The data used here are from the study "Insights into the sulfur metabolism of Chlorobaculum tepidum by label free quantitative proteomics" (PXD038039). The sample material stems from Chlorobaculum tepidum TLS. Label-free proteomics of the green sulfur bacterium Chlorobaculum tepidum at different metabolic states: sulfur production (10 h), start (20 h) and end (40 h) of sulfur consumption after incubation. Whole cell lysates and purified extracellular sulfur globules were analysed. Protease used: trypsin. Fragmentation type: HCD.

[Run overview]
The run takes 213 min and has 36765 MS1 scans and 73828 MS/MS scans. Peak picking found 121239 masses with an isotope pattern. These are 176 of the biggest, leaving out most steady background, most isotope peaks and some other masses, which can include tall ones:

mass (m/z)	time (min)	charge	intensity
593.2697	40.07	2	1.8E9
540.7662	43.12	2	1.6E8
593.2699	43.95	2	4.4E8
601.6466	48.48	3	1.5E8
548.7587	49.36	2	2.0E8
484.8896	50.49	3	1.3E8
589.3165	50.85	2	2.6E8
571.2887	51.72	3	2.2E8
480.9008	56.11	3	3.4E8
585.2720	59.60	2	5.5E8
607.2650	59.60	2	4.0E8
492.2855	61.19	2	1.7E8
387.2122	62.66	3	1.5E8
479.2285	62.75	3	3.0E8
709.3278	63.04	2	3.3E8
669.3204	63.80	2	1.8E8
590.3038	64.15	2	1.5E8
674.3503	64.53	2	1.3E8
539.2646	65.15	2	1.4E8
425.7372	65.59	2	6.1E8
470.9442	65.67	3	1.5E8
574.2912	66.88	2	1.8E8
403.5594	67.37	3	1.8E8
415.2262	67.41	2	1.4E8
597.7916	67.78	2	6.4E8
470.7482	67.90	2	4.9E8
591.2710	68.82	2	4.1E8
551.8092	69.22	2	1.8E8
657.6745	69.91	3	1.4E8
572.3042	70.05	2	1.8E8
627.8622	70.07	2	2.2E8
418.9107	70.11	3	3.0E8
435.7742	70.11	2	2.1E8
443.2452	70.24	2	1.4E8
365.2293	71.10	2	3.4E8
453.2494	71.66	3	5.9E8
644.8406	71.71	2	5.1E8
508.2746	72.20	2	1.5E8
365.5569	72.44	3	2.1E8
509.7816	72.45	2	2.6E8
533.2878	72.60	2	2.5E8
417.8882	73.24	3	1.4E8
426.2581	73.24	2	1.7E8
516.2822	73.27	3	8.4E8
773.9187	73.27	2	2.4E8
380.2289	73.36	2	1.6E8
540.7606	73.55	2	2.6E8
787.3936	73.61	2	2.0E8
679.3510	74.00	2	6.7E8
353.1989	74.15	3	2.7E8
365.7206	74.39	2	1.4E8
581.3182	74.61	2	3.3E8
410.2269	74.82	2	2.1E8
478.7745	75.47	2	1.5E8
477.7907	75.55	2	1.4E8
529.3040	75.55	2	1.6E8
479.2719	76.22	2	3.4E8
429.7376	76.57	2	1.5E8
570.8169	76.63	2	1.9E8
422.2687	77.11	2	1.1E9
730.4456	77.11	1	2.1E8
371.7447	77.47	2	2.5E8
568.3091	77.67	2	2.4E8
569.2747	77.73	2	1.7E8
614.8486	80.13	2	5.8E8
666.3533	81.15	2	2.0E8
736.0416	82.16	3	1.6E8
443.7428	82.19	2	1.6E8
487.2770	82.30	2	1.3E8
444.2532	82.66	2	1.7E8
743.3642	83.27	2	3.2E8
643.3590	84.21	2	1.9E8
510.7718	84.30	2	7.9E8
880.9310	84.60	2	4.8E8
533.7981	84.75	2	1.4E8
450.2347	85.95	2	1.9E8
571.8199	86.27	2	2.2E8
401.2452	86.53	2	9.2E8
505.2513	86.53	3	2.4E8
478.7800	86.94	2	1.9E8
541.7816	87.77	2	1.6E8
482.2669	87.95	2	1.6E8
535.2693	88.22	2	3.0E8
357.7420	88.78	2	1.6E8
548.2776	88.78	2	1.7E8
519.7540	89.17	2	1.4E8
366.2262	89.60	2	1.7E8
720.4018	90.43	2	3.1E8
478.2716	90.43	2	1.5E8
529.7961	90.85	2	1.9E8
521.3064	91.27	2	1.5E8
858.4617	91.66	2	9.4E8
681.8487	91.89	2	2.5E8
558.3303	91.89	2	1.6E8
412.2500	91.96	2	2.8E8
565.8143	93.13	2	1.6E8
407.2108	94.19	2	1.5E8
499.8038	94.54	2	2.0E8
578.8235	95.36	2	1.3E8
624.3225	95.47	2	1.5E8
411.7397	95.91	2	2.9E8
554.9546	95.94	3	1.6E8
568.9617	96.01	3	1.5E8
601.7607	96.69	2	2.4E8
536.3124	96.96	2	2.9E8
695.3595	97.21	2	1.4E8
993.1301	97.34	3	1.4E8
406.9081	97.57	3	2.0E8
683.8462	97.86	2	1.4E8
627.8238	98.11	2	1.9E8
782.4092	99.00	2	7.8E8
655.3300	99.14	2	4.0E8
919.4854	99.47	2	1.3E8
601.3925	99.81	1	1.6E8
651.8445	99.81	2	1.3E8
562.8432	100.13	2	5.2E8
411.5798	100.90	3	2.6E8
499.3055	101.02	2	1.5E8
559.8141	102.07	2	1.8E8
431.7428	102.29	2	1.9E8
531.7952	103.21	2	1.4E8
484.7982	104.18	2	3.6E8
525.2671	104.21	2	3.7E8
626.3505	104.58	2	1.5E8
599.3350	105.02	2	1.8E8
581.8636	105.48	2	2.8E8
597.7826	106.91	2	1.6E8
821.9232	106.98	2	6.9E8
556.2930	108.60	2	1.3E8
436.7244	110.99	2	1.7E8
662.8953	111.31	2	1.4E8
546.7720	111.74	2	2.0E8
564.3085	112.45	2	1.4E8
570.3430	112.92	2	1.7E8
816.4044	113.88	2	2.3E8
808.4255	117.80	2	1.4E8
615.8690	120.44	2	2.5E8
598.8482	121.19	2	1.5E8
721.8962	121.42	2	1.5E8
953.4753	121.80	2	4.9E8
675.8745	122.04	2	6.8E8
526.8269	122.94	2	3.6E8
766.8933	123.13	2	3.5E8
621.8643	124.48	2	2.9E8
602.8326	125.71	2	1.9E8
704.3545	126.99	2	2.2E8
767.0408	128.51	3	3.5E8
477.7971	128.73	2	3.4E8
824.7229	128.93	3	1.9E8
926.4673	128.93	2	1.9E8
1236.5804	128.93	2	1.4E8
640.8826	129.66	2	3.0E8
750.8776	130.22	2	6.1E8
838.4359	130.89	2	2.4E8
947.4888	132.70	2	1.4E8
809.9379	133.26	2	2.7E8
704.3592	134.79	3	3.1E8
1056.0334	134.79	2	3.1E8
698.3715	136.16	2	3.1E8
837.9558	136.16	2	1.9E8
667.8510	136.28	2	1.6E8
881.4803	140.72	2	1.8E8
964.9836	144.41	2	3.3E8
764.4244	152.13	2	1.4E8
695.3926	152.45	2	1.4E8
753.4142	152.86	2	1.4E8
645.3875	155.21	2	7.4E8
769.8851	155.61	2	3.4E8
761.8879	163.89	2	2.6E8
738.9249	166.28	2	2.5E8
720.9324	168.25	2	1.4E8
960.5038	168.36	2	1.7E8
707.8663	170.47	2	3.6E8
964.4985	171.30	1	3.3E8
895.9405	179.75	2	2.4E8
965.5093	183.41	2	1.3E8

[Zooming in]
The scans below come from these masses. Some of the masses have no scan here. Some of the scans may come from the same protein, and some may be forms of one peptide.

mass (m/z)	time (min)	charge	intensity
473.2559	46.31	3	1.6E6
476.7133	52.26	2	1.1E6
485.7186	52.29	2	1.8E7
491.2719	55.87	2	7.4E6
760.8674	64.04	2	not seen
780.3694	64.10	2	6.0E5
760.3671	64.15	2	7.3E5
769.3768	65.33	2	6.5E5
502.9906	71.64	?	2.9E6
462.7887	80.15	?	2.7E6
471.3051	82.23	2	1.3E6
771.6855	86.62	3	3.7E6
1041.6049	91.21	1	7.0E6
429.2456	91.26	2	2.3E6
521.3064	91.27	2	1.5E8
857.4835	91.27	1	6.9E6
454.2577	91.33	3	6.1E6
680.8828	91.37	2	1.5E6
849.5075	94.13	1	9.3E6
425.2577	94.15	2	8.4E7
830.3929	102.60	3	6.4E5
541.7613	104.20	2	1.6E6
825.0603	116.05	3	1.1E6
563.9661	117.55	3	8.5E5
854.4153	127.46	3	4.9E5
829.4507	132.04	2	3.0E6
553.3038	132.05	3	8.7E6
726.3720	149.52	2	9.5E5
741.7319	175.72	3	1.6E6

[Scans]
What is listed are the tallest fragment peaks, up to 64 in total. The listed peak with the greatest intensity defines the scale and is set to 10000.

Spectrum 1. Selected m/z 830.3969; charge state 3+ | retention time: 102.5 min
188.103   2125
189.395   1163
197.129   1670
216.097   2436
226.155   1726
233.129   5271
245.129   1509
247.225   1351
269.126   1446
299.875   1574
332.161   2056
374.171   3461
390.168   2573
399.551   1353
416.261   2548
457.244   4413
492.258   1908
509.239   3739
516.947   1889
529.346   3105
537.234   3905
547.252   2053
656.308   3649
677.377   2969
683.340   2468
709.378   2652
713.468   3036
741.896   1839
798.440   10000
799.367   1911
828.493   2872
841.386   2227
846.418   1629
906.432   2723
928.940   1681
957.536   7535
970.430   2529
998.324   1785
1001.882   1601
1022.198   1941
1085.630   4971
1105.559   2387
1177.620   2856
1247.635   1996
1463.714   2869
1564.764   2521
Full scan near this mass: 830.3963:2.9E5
Potential peptides:
1. NTPYASQVTSEAAAKEAYDLGM(ox)R (prob. 0.60)
Protein: Small ribosomal subunit protein uS11 (rpsK, Q8KAJ6), if the peptide is right
Peak assignments:
a(2)+	188.103
b(2)+	216.097
y(4)+	492.258
b(5)+	547.252
y(7)+	841.386
y(8)-CH4SO+	906.432
y(8)+	970.430
y(10)-CH4SO+	1105.559
y(12)-CH4SO+	1247.635
y(14)-CH4SO+	1463.714
y(15)-CH4SO+	1564.764

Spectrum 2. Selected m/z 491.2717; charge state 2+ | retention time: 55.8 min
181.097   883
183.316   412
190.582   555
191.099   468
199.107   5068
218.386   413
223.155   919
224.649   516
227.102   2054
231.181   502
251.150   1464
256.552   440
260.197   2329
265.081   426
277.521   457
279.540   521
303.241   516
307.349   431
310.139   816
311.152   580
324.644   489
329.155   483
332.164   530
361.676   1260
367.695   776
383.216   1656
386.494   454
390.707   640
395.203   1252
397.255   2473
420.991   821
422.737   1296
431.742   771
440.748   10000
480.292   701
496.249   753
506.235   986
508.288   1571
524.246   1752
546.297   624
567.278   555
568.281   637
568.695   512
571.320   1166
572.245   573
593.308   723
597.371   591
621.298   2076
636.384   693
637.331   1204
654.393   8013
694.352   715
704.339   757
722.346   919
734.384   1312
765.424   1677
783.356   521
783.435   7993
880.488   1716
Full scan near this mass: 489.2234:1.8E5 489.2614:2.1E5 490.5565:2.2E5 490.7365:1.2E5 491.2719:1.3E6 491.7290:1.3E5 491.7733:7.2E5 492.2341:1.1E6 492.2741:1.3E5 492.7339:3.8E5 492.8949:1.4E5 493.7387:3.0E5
Potential peptides:
1. TPEGTVHIK (prob. 0.99)
Protein: Small ribosomal subunit protein uS11 (rpsK, Q8KAJ6)
Peak assignments:
b(2)-H2O+	181.097
b(2)+	199.107
int. HI-CO	223.155
int. PE	227.102
int. HI	251.150
y(2)+	260.197
b(3)-H2O+	310.139
b(7)++	361.676
y(7)-H2O++	383.216
int. GTVH	395.203
y(3)+	397.255
y(8)-H2O++	431.742
y(8)++	440.748
b(6)-H2O+	567.278
y(5)+	597.371
int. PEGTVH	621.298
y(6)-H2O+	636.384
y(6)+	654.393
a(7)+	694.352
b(7)-H2O+	704.339
b(7)+	722.346
y(7)-H2O+	765.424
y(7)+	783.435
y(8)+	880.488

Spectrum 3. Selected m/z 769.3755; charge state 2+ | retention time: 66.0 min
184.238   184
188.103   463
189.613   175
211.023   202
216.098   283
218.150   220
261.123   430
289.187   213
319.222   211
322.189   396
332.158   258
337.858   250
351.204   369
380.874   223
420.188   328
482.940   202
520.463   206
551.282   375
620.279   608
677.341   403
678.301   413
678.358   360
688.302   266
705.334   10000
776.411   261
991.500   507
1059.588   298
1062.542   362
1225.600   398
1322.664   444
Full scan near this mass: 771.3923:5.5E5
Potential peptides:
1. NTPYASQVTSEAAAK (prob. 0.99)
Protein: Small ribosomal subunit protein uS11 (rpsK, Q8KAJ6)
Peak assignments:
a(2)+	188.103
b(2)+	216.098
y(2)+	218.150
y(3)+	289.187
y(7)+	677.341
y(8)+	776.411
y(10)+	991.500
y(11)+	1062.542
y(12)+	1225.600
y(13)+	1322.664

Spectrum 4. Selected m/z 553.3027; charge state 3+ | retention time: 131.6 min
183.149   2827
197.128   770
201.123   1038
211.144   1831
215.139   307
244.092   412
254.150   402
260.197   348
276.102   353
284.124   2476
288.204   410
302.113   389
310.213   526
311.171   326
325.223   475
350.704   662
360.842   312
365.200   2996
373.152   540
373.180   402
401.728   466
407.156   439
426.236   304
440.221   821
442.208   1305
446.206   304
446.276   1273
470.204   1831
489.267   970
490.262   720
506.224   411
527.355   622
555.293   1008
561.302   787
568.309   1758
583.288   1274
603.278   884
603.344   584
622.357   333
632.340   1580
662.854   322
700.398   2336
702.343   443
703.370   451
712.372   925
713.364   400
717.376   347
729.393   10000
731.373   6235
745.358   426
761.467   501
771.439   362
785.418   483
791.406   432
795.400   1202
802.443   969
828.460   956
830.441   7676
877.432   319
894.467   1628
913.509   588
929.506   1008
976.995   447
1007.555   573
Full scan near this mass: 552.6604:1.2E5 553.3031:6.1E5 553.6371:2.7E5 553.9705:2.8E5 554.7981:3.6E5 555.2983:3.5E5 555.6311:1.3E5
Potential peptides:
1. KPVGGEYVVPADWLK (prob. 0.99)
Protein: ABC transporter, periplasmic substrate-binding protein (CT0670, Q8KEL8)
Peak assignments:
int. PV	197.128
int. GGE	244.092
int. PVG	254.150
y(2)+	260.197
int. PAD	284.124
int. DW	302.113
int. PVGG	311.171
b(3)+	325.223
y(6)++	365.200
int. ADW	373.152
int. GGEY	407.156
y(3)+	446.276
int. PADW	470.204
y(4)+	561.302
b(6)+	568.309
int. PADWL	583.288
int. PVGGEY	603.278
y(5)+	632.340
y(6)-NH3+	712.372
b(7)-H2O+	713.364
y(6)+	729.393
b(7)+	731.373
a(8)+	802.443
y(7)+	828.460
b(8)+	830.441
b(9)+	929.506
Likely interfering peptide: DLAM(ox)QVAAAAPIEVSR/3 at m/z 553.29, with y(4)+ 490.262, y(5)+ 603.344, y(6)+ 700.398, b(7)+ 745.358, y(7)+ 771.439, y(9)+ 913.509

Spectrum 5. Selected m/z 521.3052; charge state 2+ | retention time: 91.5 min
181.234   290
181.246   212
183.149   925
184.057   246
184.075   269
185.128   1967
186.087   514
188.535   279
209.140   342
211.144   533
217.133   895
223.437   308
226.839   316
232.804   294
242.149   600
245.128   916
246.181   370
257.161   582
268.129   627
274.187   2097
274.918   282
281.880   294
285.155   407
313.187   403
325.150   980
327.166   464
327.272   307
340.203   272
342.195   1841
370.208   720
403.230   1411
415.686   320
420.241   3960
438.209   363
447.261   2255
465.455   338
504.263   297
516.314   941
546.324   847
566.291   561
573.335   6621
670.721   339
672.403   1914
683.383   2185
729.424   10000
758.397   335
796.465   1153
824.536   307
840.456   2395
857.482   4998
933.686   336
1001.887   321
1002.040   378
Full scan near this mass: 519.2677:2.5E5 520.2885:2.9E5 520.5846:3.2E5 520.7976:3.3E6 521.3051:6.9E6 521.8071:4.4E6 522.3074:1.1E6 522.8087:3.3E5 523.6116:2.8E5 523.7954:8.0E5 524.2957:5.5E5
Potential peptides:
1. ALQGVGLEVR (prob. 0.99)
Protein: Small ribosomal subunit protein uS11 (rpsK, Q8KAJ6)
Peak assignments:
b(2)+	185.128
int. QG	186.087
int. LQ	242.149
y(2)-NH3+	257.161
y(2)+	274.187
int. QGV	285.155
b(3)+	313.187
b(4)+	370.208
y(3)+	403.230
y(8)-H2O++	420.241
y(4)+	516.314
y(5)+	573.335
y(6)+	672.403
y(7)+	729.424
y(8)-NH3+	840.456
y(8)+	857.482

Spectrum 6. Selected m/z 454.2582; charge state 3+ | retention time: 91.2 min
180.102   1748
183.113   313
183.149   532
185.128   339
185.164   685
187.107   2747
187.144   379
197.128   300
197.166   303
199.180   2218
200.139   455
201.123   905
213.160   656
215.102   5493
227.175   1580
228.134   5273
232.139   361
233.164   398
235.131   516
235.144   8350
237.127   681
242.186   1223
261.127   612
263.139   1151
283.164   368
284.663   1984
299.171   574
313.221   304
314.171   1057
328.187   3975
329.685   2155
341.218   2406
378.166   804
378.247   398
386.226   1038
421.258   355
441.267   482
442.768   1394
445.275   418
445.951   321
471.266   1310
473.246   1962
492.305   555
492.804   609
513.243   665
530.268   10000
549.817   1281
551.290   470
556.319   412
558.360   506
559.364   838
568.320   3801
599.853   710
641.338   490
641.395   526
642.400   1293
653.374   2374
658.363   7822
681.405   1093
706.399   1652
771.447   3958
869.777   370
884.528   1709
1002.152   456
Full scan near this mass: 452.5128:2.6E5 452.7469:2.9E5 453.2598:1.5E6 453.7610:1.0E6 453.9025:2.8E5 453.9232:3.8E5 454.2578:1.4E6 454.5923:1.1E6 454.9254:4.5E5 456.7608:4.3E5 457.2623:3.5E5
Potential peptides:
1. YVDVLIKGPGSGR (prob. 0.99)
Protein: Small ribosomal subunit protein uS11 (rpsK, Q8KAJ6)
Peak assignments:
int. VL-CO	185.164
int. VD-CO	187.107
int. LI-CO	199.180
int. VL	213.160
int. VD	215.102
int. LI	227.175
y(2)+	232.139
a(2)+	235.144
y(5)++	237.127
int. IK	242.186
b(2)+	263.139
int. VDV	314.171
int. DVL	328.187
y(7)++	329.685
b(3)+	378.166
y(8)++	386.226
y(9)++	442.768
y(5)+	473.246
y(10)++	492.305
y(10)++ M+1	492.804
y(6)-NH3+	513.243
y(6)+	530.268
y(11)++	549.817
y(7)-NH3+	641.338
y(7)+	658.363
y(8)+	771.447
y(9)+	884.528

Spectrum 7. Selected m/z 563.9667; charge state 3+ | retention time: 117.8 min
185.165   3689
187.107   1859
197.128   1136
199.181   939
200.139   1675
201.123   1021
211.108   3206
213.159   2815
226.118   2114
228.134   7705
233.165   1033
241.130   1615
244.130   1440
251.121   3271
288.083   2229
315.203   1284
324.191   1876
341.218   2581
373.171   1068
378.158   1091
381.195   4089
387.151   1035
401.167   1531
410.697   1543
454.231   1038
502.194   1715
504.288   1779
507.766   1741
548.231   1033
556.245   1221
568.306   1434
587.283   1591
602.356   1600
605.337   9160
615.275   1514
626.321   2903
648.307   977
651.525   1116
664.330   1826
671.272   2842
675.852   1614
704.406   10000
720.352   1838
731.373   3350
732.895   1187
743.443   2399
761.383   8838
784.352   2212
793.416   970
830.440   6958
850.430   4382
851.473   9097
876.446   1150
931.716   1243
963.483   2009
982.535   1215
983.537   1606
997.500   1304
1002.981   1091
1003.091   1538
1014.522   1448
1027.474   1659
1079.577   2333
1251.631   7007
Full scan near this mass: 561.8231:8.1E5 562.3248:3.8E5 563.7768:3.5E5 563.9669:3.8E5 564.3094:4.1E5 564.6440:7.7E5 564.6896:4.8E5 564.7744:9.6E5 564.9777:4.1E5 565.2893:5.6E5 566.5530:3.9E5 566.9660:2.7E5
Potential peptides: unknown

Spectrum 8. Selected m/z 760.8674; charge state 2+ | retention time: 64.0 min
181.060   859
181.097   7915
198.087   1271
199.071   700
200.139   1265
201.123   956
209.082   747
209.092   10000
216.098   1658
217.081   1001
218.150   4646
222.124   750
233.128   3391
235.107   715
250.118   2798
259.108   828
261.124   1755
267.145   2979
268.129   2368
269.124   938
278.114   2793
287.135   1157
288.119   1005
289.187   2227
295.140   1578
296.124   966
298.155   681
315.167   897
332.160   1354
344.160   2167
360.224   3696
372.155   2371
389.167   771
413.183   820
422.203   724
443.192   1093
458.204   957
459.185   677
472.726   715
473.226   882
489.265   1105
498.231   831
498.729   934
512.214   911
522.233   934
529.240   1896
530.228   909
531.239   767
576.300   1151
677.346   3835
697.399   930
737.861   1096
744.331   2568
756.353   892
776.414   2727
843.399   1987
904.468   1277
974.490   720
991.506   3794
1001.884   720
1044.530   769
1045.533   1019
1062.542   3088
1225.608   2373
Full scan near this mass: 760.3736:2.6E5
Relative to scan 3, this peptide measures about 17.02 Da lighter. Shared peaks include that scan's y(2)+, y(3)+, y(7)+, y(8)+, y(10)+, y(11)+ and y(12)+.
Potential peptides:
1. N(-nh3)TPYASQVTSEAAAK (prob. 0.50)
Protein: Small ribosomal subunit protein uS11 (rpsK, Q8KAJ6), if the peptide is right
Peak assignments:
b(2)-H2O+	181.060
b(2)+	199.071
y(2)-H2O+	200.139
y(2)-NH3+	201.123
y(2)+	218.150
a(3)+	268.129
int. ASQ-H2O	269.124
b(3)-H2O+	278.114
int. ASQ	287.135
int. SEA	288.119
y(3)+	289.187
b(3)+	296.124
int. SQV	315.167
int. PYA	332.160
y(4)+	360.224
int. TSEA	389.167
b(4)+	459.185
y(5)+	489.265
b(5)-H2O+	512.214
b(5)+	530.228
y(6)+	576.300
y(7)+	677.346
y(8)+	776.414
y(9)+	904.468
y(10)+	991.506
y(11)-H2O+	1044.530
y(11)+	1062.542
y(12)+	1225.608

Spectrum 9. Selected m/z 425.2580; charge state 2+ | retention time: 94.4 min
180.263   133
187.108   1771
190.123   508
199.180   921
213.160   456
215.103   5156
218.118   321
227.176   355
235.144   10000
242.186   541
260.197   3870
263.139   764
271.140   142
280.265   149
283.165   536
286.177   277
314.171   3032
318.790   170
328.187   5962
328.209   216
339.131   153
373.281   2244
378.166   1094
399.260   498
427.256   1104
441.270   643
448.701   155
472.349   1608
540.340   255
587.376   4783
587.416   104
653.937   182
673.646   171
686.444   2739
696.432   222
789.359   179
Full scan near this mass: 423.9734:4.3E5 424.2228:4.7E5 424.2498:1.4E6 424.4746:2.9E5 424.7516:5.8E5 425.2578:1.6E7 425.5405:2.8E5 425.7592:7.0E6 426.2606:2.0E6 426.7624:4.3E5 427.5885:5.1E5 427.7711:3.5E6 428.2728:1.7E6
Against scan 6, the neutral mass is about 511.25 Da lighter. Shared peaks include that scan's b(2)+ and b(3)+. Shifted by that mass: scan 6's y(8)+ to 260.197 (y(2)+ here), y(9)+ to 373.281 (y(3)+ here).
Potential peptides:
1. YVDVLIK (prob. 0.99)
Protein: Small ribosomal subunit protein uS11 (rpsK, Q8KAJ6)
Peak assignments:
int. VD-CO	187.108
int. LI-CO	199.180
int. VL	213.160
int. VD	215.103
int. LI	227.176
a(2)+	235.144
y(2)-H2O+	242.186
y(2)+	260.197
b(2)+	263.139
int. VDV	314.171
int. DVL	328.187
y(3)+	373.281
b(3)+	378.166
int. VDVL	427.256
int. DVLI	441.270
y(4)+	472.349
y(5)+	587.376
y(6)+	686.444

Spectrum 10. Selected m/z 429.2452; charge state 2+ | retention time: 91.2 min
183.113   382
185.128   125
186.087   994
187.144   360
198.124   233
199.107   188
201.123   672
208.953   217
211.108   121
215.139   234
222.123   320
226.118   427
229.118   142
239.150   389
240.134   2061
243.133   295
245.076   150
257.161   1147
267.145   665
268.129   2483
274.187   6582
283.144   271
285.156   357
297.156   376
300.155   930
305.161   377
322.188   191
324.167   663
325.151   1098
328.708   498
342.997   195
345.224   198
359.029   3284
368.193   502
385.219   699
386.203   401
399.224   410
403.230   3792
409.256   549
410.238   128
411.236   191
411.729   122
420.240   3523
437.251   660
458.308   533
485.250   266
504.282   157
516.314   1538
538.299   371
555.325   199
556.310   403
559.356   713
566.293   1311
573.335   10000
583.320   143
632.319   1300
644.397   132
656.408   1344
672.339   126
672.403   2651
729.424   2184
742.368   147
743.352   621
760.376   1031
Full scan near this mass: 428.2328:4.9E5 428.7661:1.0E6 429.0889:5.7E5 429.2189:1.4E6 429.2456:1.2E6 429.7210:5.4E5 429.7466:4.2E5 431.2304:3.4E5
Against scan 5, the neutral mass is about 184.12 Da lighter. The two peak together, so the shorter may have broken off the longer in the ion source. Recurring here: scan 5's y(2)+, y(3)+, y(4)+, y(5)+, y(6)+ and y(7)+. Moved by the same mass: that scan's b(4)+ to 186.087 (b(2)+ here).
Potential peptides:
1. QGVGLEVR (prob. 0.99)
Protein: Small ribosomal subunit protein uS11 (rpsK, Q8KAJ6)
Peak assignments:
b(2)+	186.087
int. EV-CO	201.123
int. EV-H2O	211.108
int. LE-CO	215.139
int. EV	229.118
int. LE	243.133
a(3)+	257.161
b(3)-H2O+	267.145
b(3)-NH3+	268.129
y(2)+	274.187
b(3)+	285.156
int. GLE	300.155
b(4)-H2O+	324.167
b(4)-NH3+	325.151
y(3)-H2O+	385.219
y(3)-NH3+	386.203
int. VGLE	399.224
y(3)+	403.230
parent-H2O++	420.240
b(5)-H2O+	437.251
y(4)+	516.314
y(5)-H2O+	555.325
y(5)-NH3+	556.310
b(6)-H2O+	566.293
y(5)+	573.335
y(6)+	672.403
y(7)+	729.424

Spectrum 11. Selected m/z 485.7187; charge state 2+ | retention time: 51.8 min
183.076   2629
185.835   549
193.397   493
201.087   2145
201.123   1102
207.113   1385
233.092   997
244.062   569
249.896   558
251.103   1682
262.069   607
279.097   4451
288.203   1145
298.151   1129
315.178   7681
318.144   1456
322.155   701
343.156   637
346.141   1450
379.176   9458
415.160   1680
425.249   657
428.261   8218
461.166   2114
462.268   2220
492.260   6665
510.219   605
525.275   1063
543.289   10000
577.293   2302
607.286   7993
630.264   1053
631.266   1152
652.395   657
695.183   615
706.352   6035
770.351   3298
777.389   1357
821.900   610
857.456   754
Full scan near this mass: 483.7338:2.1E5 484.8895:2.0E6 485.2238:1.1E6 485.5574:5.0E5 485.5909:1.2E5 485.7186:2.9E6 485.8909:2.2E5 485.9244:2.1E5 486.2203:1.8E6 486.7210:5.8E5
Potential peptides:
1. EAYDLGM(ox)R (prob. 0.99)
Protein: Small ribosomal subunit protein uS11 (rpsK, Q8KAJ6)
Peak assignments:
b(2)-H2O+	183.076
b(2)+	201.087
y(3)-CH4SO+	315.178
y(2)+	322.155
b(3)-H2O+	346.141
y(3)+	379.176
y(4)-CH4SO+	428.261
b(4)-H2O+	461.166
y(4)+	492.260
y(5)-CH4SO+	543.289
y(5)+	607.286
b(6)-H2O+	631.266
y(6)-CH4SO+	706.352
y(6)+	770.351
y(7)-CH4SO+	777.389

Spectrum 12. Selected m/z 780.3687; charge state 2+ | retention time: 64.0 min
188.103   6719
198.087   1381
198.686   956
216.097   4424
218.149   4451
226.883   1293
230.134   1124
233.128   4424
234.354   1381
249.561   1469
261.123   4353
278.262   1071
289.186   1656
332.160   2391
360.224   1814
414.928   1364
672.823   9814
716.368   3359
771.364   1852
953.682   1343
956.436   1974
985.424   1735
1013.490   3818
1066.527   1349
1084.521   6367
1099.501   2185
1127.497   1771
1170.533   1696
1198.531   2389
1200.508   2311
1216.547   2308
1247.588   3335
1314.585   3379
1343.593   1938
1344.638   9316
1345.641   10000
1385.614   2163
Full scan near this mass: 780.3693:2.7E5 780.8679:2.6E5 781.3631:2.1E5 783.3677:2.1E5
Against scan 3, the neutral mass is about 21.99 Da heavier. Recurring here: scan 3's b(2)+, y(2)+ and y(3)+. Moved by the same mass: scan 3's y(10)+ to 1013.490, y(11)+ to 1084.521, y(12)+ to 1247.588, y(13)+ to 1344.638.
Potential peptides:
1. NTPYASQVTSEAAAK plus a sodium ion in place of a proton (+21.982 Da), site not determined (prob. 0.90)
Protein: Small ribosomal subunit protein uS11 (rpsK, Q8KAJ6)
Peak assignments:
a(2)+	188.103
b(2)-H2O+	198.087
b(2)+	216.097
y(2)+	218.149
int. PY-CO	233.128
int. PY	261.123
y(3)+	289.186
int. PYA	332.160
y(4)+	360.224
y(13)++	672.823
parent-H2O++	771.364
y(10)+	1013.490
y(11)+	1084.521
b(11)+	1200.508
y(12)+	1247.588
y(13)+	1344.638
y(13)+ M+1	1345.641

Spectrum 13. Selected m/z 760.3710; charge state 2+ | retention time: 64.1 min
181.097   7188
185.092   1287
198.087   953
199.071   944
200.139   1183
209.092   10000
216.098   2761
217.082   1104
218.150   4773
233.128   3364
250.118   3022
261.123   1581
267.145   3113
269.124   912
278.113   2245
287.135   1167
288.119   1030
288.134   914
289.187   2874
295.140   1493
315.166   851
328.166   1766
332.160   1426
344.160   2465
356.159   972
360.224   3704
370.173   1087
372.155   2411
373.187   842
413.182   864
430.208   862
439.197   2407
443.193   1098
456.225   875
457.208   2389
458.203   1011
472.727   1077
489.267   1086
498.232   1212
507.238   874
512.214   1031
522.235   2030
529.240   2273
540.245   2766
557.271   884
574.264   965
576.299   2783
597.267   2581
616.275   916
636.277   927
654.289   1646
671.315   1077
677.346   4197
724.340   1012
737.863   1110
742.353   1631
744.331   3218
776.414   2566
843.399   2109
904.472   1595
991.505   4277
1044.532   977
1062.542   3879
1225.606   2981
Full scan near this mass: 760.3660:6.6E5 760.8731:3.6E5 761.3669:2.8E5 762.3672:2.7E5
Potential peptides:
1. NT(-h2o)PYASQVTSEAAAK (prob. 0.25)
Protein: Small ribosomal subunit protein uS11 (rpsK, Q8KAJ6), if the peptide is right
Peak assignments:
int. T(-h2o)P	181.097
b(2)+	198.087
int. SE-H2O	199.071
y(2)-H2O+	200.139
int. SQ	216.098
int. SE	217.082
y(2)+	218.150
int. PY-CO	233.128
int. PY	261.123
a(3)+	267.145
int. ASQ-H2O	269.124
b(3)-NH3+	278.113
int. ASQ	287.135
int. SEA	288.119
y(3)+	289.187
b(3)+	295.140
int. SQV	315.166
int. PYA	332.160
int. T(-h2o)PY	344.160
y(4)+	360.224
a(4)+	430.208
b(4)+	458.203
y(5)+	489.267
b(5)-NH3+	512.214
b(5)+	529.240
y(6)+	576.299
b(6)+	616.275
y(7)+	677.346
b(7)+	744.331
y(8)+	776.414
b(8)+	843.399
y(9)+	904.472
y(10)+	991.505
y(11)-H2O+	1044.532
y(11)+	1062.542
y(12)+	1225.606

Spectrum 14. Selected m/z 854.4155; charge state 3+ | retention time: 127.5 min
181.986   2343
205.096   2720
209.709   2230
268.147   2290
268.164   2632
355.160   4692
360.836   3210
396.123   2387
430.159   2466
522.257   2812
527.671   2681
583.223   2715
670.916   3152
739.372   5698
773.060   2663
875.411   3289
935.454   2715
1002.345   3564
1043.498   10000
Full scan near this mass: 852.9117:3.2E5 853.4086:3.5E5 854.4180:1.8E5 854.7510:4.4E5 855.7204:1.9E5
Potential peptides:
1. FGVSAAPAVMAGAVM(ox)AAPAGEAAAAEEK (prob. 0.35)
2. FGVSAAPAVM(ox)AGAVMAAPAGEAAAAEEK (prob. 0.25)
Too few site-determining ions to place the modification firmly.
Protein: Large ribosomal subunit protein bL12 (rplL, Q8KG16), if the peptide is right
Peak assignments under the best match:
b(2)+	205.096
int. PAV	268.164
int. PAGE	355.160
y(11)++	522.257
y(9)+	875.411
y(11)+	1043.498

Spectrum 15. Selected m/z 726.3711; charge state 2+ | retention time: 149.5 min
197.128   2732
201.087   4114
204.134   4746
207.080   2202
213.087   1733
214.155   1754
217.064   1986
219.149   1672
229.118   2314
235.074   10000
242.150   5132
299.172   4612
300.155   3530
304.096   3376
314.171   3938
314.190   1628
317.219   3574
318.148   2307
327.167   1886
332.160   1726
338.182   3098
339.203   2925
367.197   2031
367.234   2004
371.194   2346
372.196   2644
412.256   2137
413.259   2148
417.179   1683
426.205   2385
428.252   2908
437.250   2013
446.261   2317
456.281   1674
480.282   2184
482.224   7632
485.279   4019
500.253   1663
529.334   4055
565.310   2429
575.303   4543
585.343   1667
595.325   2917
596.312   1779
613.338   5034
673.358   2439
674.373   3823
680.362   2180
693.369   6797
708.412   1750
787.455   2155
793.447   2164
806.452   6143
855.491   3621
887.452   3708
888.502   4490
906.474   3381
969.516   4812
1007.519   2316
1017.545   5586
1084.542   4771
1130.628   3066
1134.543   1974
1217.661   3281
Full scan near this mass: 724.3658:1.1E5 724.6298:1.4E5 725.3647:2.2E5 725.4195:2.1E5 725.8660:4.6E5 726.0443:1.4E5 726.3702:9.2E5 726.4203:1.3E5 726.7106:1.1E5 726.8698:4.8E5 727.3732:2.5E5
Potential peptides:
1. M(ox)SSIETLVEEIGK (prob. 0.99)
Protein: Large ribosomal subunit protein bL12 (rplL, Q8KG16)
Peak assignments:
y(2)+	204.134
a(2)+	207.080
b(2)-H2O+	217.064
b(2)+	235.074
int. EIG	300.155
b(3)-H2O+	304.096
y(3)+	317.219
b(4)-CH4SO+	371.194
b(4)-H2O+	417.179
y(4)-H2O+	428.252
y(4)+	446.261
y(5)+	575.303
y(6)+	674.373
y(7)+	787.455
y(8)+	888.502
y(9)+	1017.545
y(10)+	1130.628
y(11)+	1217.661
Likely interfering peptide: M(ox)AVIELVDYAEAPSAAPVVSK/3 at m/z 726.05, with b(3)+ 318.148, y(5)+ 529.334, b(6)+ 673.358, y(9)+ 855.491, b(8)+ 887.452

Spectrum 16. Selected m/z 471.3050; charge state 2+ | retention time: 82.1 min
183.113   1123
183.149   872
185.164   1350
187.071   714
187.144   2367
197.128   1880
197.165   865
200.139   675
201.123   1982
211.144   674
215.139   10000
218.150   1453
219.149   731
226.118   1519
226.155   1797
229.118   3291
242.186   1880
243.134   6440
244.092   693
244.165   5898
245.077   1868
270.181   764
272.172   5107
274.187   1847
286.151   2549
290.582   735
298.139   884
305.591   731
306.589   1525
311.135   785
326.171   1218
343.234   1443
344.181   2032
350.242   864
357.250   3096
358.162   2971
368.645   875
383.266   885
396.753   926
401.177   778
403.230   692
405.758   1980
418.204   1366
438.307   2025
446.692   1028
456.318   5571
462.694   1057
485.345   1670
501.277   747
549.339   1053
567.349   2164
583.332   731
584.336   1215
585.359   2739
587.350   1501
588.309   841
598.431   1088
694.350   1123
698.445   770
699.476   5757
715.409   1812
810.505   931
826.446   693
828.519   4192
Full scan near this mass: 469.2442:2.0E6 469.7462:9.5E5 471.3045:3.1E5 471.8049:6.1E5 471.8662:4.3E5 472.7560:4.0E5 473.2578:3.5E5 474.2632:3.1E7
Potential peptides:
1. IETIKLPK (prob. 0.99)
Protein: ABC transporter, periplasmic substrate-binding protein (CT0670, Q8KEL8)
Peak assignments:
int. LP-CO	183.149
int. LP	211.144
a(2)+	215.139
y(2)-H2O+	226.155
int. IK	242.186
b(2)+	243.134
y(2)+	244.165
b(3)-H2O+	326.171
int. TIK	343.234
b(3)+	344.181
y(6)++	350.242
y(3)+	357.250
y(7)-H2O++	405.758
int. TIKL	456.318
y(4)+	485.345
b(5)-H2O+	567.349
b(5)+	585.359
y(5)+	598.431
b(6)+	698.445
y(6)+	699.476
y(7)-H2O+	810.505
y(7)+	828.519

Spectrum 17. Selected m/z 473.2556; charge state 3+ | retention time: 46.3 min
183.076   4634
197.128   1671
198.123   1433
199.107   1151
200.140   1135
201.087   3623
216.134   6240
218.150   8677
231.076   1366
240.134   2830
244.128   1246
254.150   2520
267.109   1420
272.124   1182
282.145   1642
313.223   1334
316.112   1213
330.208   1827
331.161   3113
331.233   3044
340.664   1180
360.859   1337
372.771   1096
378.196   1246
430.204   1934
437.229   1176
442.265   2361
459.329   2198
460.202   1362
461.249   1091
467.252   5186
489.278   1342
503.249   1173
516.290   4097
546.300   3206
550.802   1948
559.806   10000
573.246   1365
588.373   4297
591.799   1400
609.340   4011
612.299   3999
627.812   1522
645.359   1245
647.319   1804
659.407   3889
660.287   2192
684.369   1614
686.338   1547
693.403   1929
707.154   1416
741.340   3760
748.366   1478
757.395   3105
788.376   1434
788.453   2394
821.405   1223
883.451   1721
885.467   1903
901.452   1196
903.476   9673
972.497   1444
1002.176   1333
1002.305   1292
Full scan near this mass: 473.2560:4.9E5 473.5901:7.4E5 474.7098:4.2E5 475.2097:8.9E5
Potential peptides:
1. EAVSKDEAEKIAK (prob. 0.99)
Protein: Large ribosomal subunit protein bL12 (rplL, Q8KG16)
Peak assignments:
b(2)-H2O+	183.076
int. SK-H2O	198.123
y(2)-H2O+	200.140
b(2)+	201.087
int. SK	216.134
y(2)+	218.150
int. KD	244.128
b(3)-H2O+	282.145
y(3)-H2O+	313.223
int. DEA	316.112
y(6)++	330.208
int. SKD	331.161
y(3)+	331.233
int. AEKI	442.265
y(4)+	459.329
int. SKDE	460.202
parent-H2O+++	467.252
y(9)++	516.290
y(10)-H2O++	550.802
y(10)++	559.806
y(5)+	588.373
b(11)-H2O++	591.799
y(11)++	609.340
b(6)-H2O+	612.299
b(12)-NH3++	627.812
y(6)+	659.407
b(7)-H2O+	741.340
y(7)+	788.453
y(8)-H2O+	885.467
y(8)+	903.476

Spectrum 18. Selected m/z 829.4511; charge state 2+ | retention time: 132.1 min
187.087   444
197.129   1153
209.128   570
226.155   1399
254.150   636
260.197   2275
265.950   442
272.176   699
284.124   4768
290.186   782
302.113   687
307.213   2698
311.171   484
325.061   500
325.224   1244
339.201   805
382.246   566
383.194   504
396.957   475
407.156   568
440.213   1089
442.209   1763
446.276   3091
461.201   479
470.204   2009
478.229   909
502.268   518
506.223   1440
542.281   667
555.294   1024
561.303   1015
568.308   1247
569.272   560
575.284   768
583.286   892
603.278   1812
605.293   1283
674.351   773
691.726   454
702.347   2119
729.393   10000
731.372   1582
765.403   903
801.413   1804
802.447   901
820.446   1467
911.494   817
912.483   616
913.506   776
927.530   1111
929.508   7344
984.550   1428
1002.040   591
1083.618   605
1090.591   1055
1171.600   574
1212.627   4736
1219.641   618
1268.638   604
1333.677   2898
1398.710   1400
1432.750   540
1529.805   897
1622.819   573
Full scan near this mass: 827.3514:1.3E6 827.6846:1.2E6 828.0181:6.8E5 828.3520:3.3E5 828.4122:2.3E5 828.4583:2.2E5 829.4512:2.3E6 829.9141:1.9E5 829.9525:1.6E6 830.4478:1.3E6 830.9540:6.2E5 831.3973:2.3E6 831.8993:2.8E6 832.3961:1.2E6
Same neutral mass as scan 4, in a different charge state. The peaks in common include scan 4's b(3)+, b(6)+, b(7)+, b(9)+, y(2)+, y(3)+, y(4)+ and y(6)+.
Potential peptides:
1. KPVGGEYVVPADWLK (prob. 0.99)
Protein: ABC transporter, periplasmic substrate-binding protein (CT0670, Q8KEL8)
Peak assignments:
int. PV	197.129
b(2)-NH3+	209.128
b(2)+	226.155
int. PVG	254.150
y(2)+	260.197
int. PAD	284.124
int. DW	302.113
b(3)-H2O+	307.213
int. PVGG	311.171
b(3)+	325.224
b(4)+	382.246
int. VPAD	383.194
int. GGEY	407.156
int. PVGGE	440.213
y(3)+	446.276
int. PADW	470.204
y(4)+	561.303
b(6)+	568.308
int. PADWL	583.286
int. PVGGEY	603.278
y(6)+	729.393
b(7)+	731.372
y(14)++	765.403
parent-H2O++	820.446
b(9)-H2O+	911.494
b(9)-NH3+	912.483
y(8)+	927.530
b(9)+	929.508
y(9)+	1090.591
b(12)+	1212.627
y(10)+	1219.641
y(12)+	1333.677
b(13)+	1398.710
y(13)+	1432.750
y(14)+	1529.805

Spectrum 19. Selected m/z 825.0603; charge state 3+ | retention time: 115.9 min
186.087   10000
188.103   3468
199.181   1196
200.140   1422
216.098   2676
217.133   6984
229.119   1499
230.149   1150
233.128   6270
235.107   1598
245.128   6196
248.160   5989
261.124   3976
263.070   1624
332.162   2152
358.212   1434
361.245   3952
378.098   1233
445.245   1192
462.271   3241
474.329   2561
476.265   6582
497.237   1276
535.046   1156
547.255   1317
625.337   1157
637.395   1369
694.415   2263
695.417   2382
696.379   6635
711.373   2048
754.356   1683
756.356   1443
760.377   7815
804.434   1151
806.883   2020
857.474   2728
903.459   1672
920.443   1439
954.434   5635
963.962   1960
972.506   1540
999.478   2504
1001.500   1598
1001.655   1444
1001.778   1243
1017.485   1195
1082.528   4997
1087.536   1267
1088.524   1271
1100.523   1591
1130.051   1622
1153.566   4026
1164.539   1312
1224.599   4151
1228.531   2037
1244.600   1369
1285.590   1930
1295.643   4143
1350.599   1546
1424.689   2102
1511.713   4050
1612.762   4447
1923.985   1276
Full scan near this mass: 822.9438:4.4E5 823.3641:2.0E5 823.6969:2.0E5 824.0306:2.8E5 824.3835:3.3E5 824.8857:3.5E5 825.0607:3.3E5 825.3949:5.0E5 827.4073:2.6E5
Compared with scan 3, the neutral mass is about 935.42 Da heavier. Recurring here: scan 3's b(2)+. Shifted by that mass: that scan's y(2)+ to 1153.566 (y(10)+ here), y(3)+ to 1224.599 (y(11)+ here), y(7)+ to 1612.762 (y(15)+ here).
Potential peptides:
1. NTPYASQVTSEAAAKEAYDLGMR (prob. 0.99)
Protein: Small ribosomal subunit protein uS11 (rpsK, Q8KAJ6)
Peak assignments:
a(2)+	188.103
b(2)+	216.098
int. PYA	332.162
y(4)+	476.265
b(5)+	547.255
y(6)+	754.356
y(14)++	756.356
b(15)++	760.377
y(15)++	806.883
y(17)++	920.443
y(8)+	954.434
y(18)++	963.962
y(19)++	999.478
y(9)+	1082.528
y(10)+	1153.566
y(11)+	1224.599
y(12)+	1295.643
y(13)+	1424.689
y(14)+	1511.713
y(15)+	1612.762
Likely interfering peptide: GQLDM(ox)DDYGYILTK/2 at m/z 824.38, with b(2)+ 186.087, y(2)+ 248.160, y(3)+ 361.245, y(4)+ 474.329, y(5)+ 637.395, y(6)+ 694.415, y(7)+ 857.474, y(8)+ 972.506, y(9)+ 1087.536

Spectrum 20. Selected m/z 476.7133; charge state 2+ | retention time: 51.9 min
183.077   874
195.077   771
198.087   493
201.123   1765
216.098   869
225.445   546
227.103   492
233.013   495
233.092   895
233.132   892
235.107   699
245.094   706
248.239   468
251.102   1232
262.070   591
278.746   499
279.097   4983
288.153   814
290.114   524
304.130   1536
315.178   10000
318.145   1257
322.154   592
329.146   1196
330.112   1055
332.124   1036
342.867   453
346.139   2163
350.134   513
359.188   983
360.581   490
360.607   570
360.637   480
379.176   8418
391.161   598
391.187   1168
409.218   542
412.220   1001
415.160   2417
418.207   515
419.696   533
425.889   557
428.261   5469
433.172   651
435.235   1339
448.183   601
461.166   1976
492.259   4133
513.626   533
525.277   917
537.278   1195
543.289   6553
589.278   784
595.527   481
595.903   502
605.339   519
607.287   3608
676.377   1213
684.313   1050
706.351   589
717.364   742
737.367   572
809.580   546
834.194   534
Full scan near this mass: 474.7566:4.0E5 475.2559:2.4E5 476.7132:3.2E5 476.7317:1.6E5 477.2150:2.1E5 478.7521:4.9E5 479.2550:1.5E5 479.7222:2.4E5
Against scan 11, the neutral mass is about 18.01 Da lighter. Recurring here: scan 11's y(2)+, y(3)+, y(4)+ and y(5)+. Moved by the same mass: that scan's b(2)+ to 183.077.
Potential peptides:
1. (pyro)-EAYDLGM(ox)R (prob. 0.70)
Protein: Small ribosomal subunit protein uS11 (rpsK, Q8KAJ6), if the peptide is right
Peak assignments:
b(2)+	183.077
y(3)-CH4SO+	315.178
a(3)+	318.145
y(2)+	322.154
b(3)+	346.139
int. AYD	350.134
y(3)+	379.176
y(4)-CH4SO+	428.261
a(4)+	433.172
b(4)+	461.166
y(4)+	492.259
y(5)-CH4SO+	543.289
y(5)-H2O+	589.278
y(5)+	607.287
y(6)-CH4SO+	706.351

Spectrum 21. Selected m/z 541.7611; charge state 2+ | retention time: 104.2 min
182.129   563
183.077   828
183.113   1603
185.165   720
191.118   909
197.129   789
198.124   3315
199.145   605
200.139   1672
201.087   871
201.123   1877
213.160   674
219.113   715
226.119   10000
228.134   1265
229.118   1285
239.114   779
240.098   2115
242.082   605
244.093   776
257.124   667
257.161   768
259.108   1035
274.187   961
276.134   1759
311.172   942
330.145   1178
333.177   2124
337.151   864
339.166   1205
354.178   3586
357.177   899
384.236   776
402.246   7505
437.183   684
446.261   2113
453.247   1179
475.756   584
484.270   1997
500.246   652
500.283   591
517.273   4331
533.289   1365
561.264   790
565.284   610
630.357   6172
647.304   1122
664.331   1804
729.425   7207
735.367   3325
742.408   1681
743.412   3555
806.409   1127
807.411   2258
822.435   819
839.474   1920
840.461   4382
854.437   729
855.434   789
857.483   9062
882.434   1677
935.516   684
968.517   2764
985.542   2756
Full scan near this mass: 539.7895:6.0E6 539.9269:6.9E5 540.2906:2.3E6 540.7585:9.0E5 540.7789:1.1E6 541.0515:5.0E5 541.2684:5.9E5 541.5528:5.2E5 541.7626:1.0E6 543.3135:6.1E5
Potential peptides:
1. EAFAW(diox)LGEK (prob. 0.40)
Protein: ABC transporter, periplasmic substrate-binding protein (CT0670, Q8KEL8), if the peptide is right
Peak assignments:
b(2)-H2O+	183.077
b(2)+	201.087
b(3)-H2O+	330.145
y(3)+	333.177
y(4)+	446.261
y(5)-NH3+	647.304
y(5)+	664.331
y(6)+	735.367
y(7)+	882.434

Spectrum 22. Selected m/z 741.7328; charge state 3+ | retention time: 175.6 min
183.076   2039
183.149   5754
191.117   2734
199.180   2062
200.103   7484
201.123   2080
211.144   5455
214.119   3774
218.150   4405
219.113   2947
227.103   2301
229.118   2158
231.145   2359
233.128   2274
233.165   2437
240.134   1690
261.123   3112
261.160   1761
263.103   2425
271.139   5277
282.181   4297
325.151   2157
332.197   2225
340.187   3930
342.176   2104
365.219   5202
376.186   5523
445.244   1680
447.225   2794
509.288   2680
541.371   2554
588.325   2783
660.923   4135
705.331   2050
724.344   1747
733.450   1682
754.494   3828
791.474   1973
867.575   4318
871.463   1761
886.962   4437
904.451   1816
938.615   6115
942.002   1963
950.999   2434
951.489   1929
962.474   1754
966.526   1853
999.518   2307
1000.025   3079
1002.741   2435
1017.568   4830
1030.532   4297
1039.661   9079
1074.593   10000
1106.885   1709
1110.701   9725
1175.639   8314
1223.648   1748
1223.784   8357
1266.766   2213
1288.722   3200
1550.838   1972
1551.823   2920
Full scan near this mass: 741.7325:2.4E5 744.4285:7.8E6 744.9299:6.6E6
Potential peptides:
1. AAAQAFIDFLTGPEGQKIFAK (prob. 0.99)
Protein: ABC transporter, periplasmic substrate-binding protein (CT0670, Q8KEL8)
Peak assignments:
y(2)-NH3+	201.123
b(3)+	214.119
y(2)+	218.150
int. AAQ	271.139
b(4)-NH3+	325.151
int. AFI	332.197
b(4)+	342.176
y(3)+	365.219
int. FID	376.186
int. AFID	447.225
y(9)++	509.288
y(11)++	588.325
y(7)+	791.474
y(9)+	1017.568
b(10)-H2O+	1030.532
y(10)+	1074.593
y(11)+	1175.639
y(12)+	1288.722

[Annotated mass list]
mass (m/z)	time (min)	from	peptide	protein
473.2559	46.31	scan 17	EAVSKDEAEKIAK	rplL
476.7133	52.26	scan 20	(pyro)-EAYDLGM(ox)R (uncertain)	rpsK, if the peptide is right
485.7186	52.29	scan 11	EAYDLGM(ox)R	rpsK
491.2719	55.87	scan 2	TPEGTVHIK	rpsK
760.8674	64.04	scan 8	N(-nh3)TPYASQVTSEAAAK (uncertain)	rpsK, if the peptide is right
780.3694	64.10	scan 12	NTPYASQVTSEAAAK plus a sodium ion in place of a proton (+21.982 Da), site not determined	rpsK
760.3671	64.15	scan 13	NT(-h2o)PYASQVTSEAAAK (only a guess)	rpsK, if the peptide is right
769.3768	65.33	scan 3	NTPYASQVTSEAAAK	rpsK
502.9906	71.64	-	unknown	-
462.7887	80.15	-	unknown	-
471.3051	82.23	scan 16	IETIKLPK	ABC transporter, periplasmic substrate-binding protein (Q8KEL8)
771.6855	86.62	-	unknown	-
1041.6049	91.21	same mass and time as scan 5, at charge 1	ALQGVGLEVR	rpsK
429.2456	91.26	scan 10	QGVGLEVR	rpsK
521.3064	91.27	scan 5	ALQGVGLEVR	rpsK
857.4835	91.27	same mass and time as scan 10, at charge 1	QGVGLEVR	rpsK
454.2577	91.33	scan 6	YVDVLIKGPGSGR	rpsK
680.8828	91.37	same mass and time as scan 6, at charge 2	YVDVLIKGPGSGR	rpsK
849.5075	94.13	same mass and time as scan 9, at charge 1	YVDVLIK	rpsK
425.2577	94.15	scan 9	YVDVLIK	rpsK
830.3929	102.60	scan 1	NTPYASQVTSEAAAKEAYDLGM(ox)R (uncertain)	rpsK, if the peptide is right
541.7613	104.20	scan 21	EAFAW(diox)LGEK (only a guess)	ABC transporter, periplasmic substrate-binding protein (Q8KEL8), if the peptide is right
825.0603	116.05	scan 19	NTPYASQVTSEAAAKEAYDLGMR	rpsK
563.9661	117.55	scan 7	unknown	-
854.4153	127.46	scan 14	FGVSAAPAVMAGAVM(ox)AAPAGEAAAAEEK (only a guess)	rplL, if the peptide is right
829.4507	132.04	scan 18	KPVGGEYVVPADWLK	ABC transporter, periplasmic substrate-binding protein (Q8KEL8)
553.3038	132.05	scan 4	KPVGGEYVVPADWLK	ABC transporter, periplasmic substrate-binding protein (Q8KEL8)
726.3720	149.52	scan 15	M(ox)SSIETLVEEIGK	rplL
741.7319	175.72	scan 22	AAAQAFIDFLTGPEGQKIFAK	ABC transporter, periplasmic substrate-binding protein (Q8KEL8)

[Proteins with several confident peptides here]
- Scans 2, 3, 5, 6, 9, 10, 11, 12 and 19: 8 peptides of Small ribosomal subunit protein uS11 (rpsK, Q8KAJ6). These scans cover residues 14-22, 56-91 and 97-106 of its 127 residues. Scans 1, 8, 13 and 20 may belong here too.
- Scans 4, 16, 18 and 22: 3 peptides of ABC transporter, periplasmic substrate-binding protein (CT0670, Q8KEL8). These scans cover residues 204-211, 232-252 and 270-284 of its 285 residues. Scan 21 may belong here too.
- Scans 15 and 17: 2 peptides of Large ribosomal subunit protein bL12 (rplL, Q8KG16). These scans cover residues 1-13 and 102-114 of its 126 residues. Scan 14 may belong here too.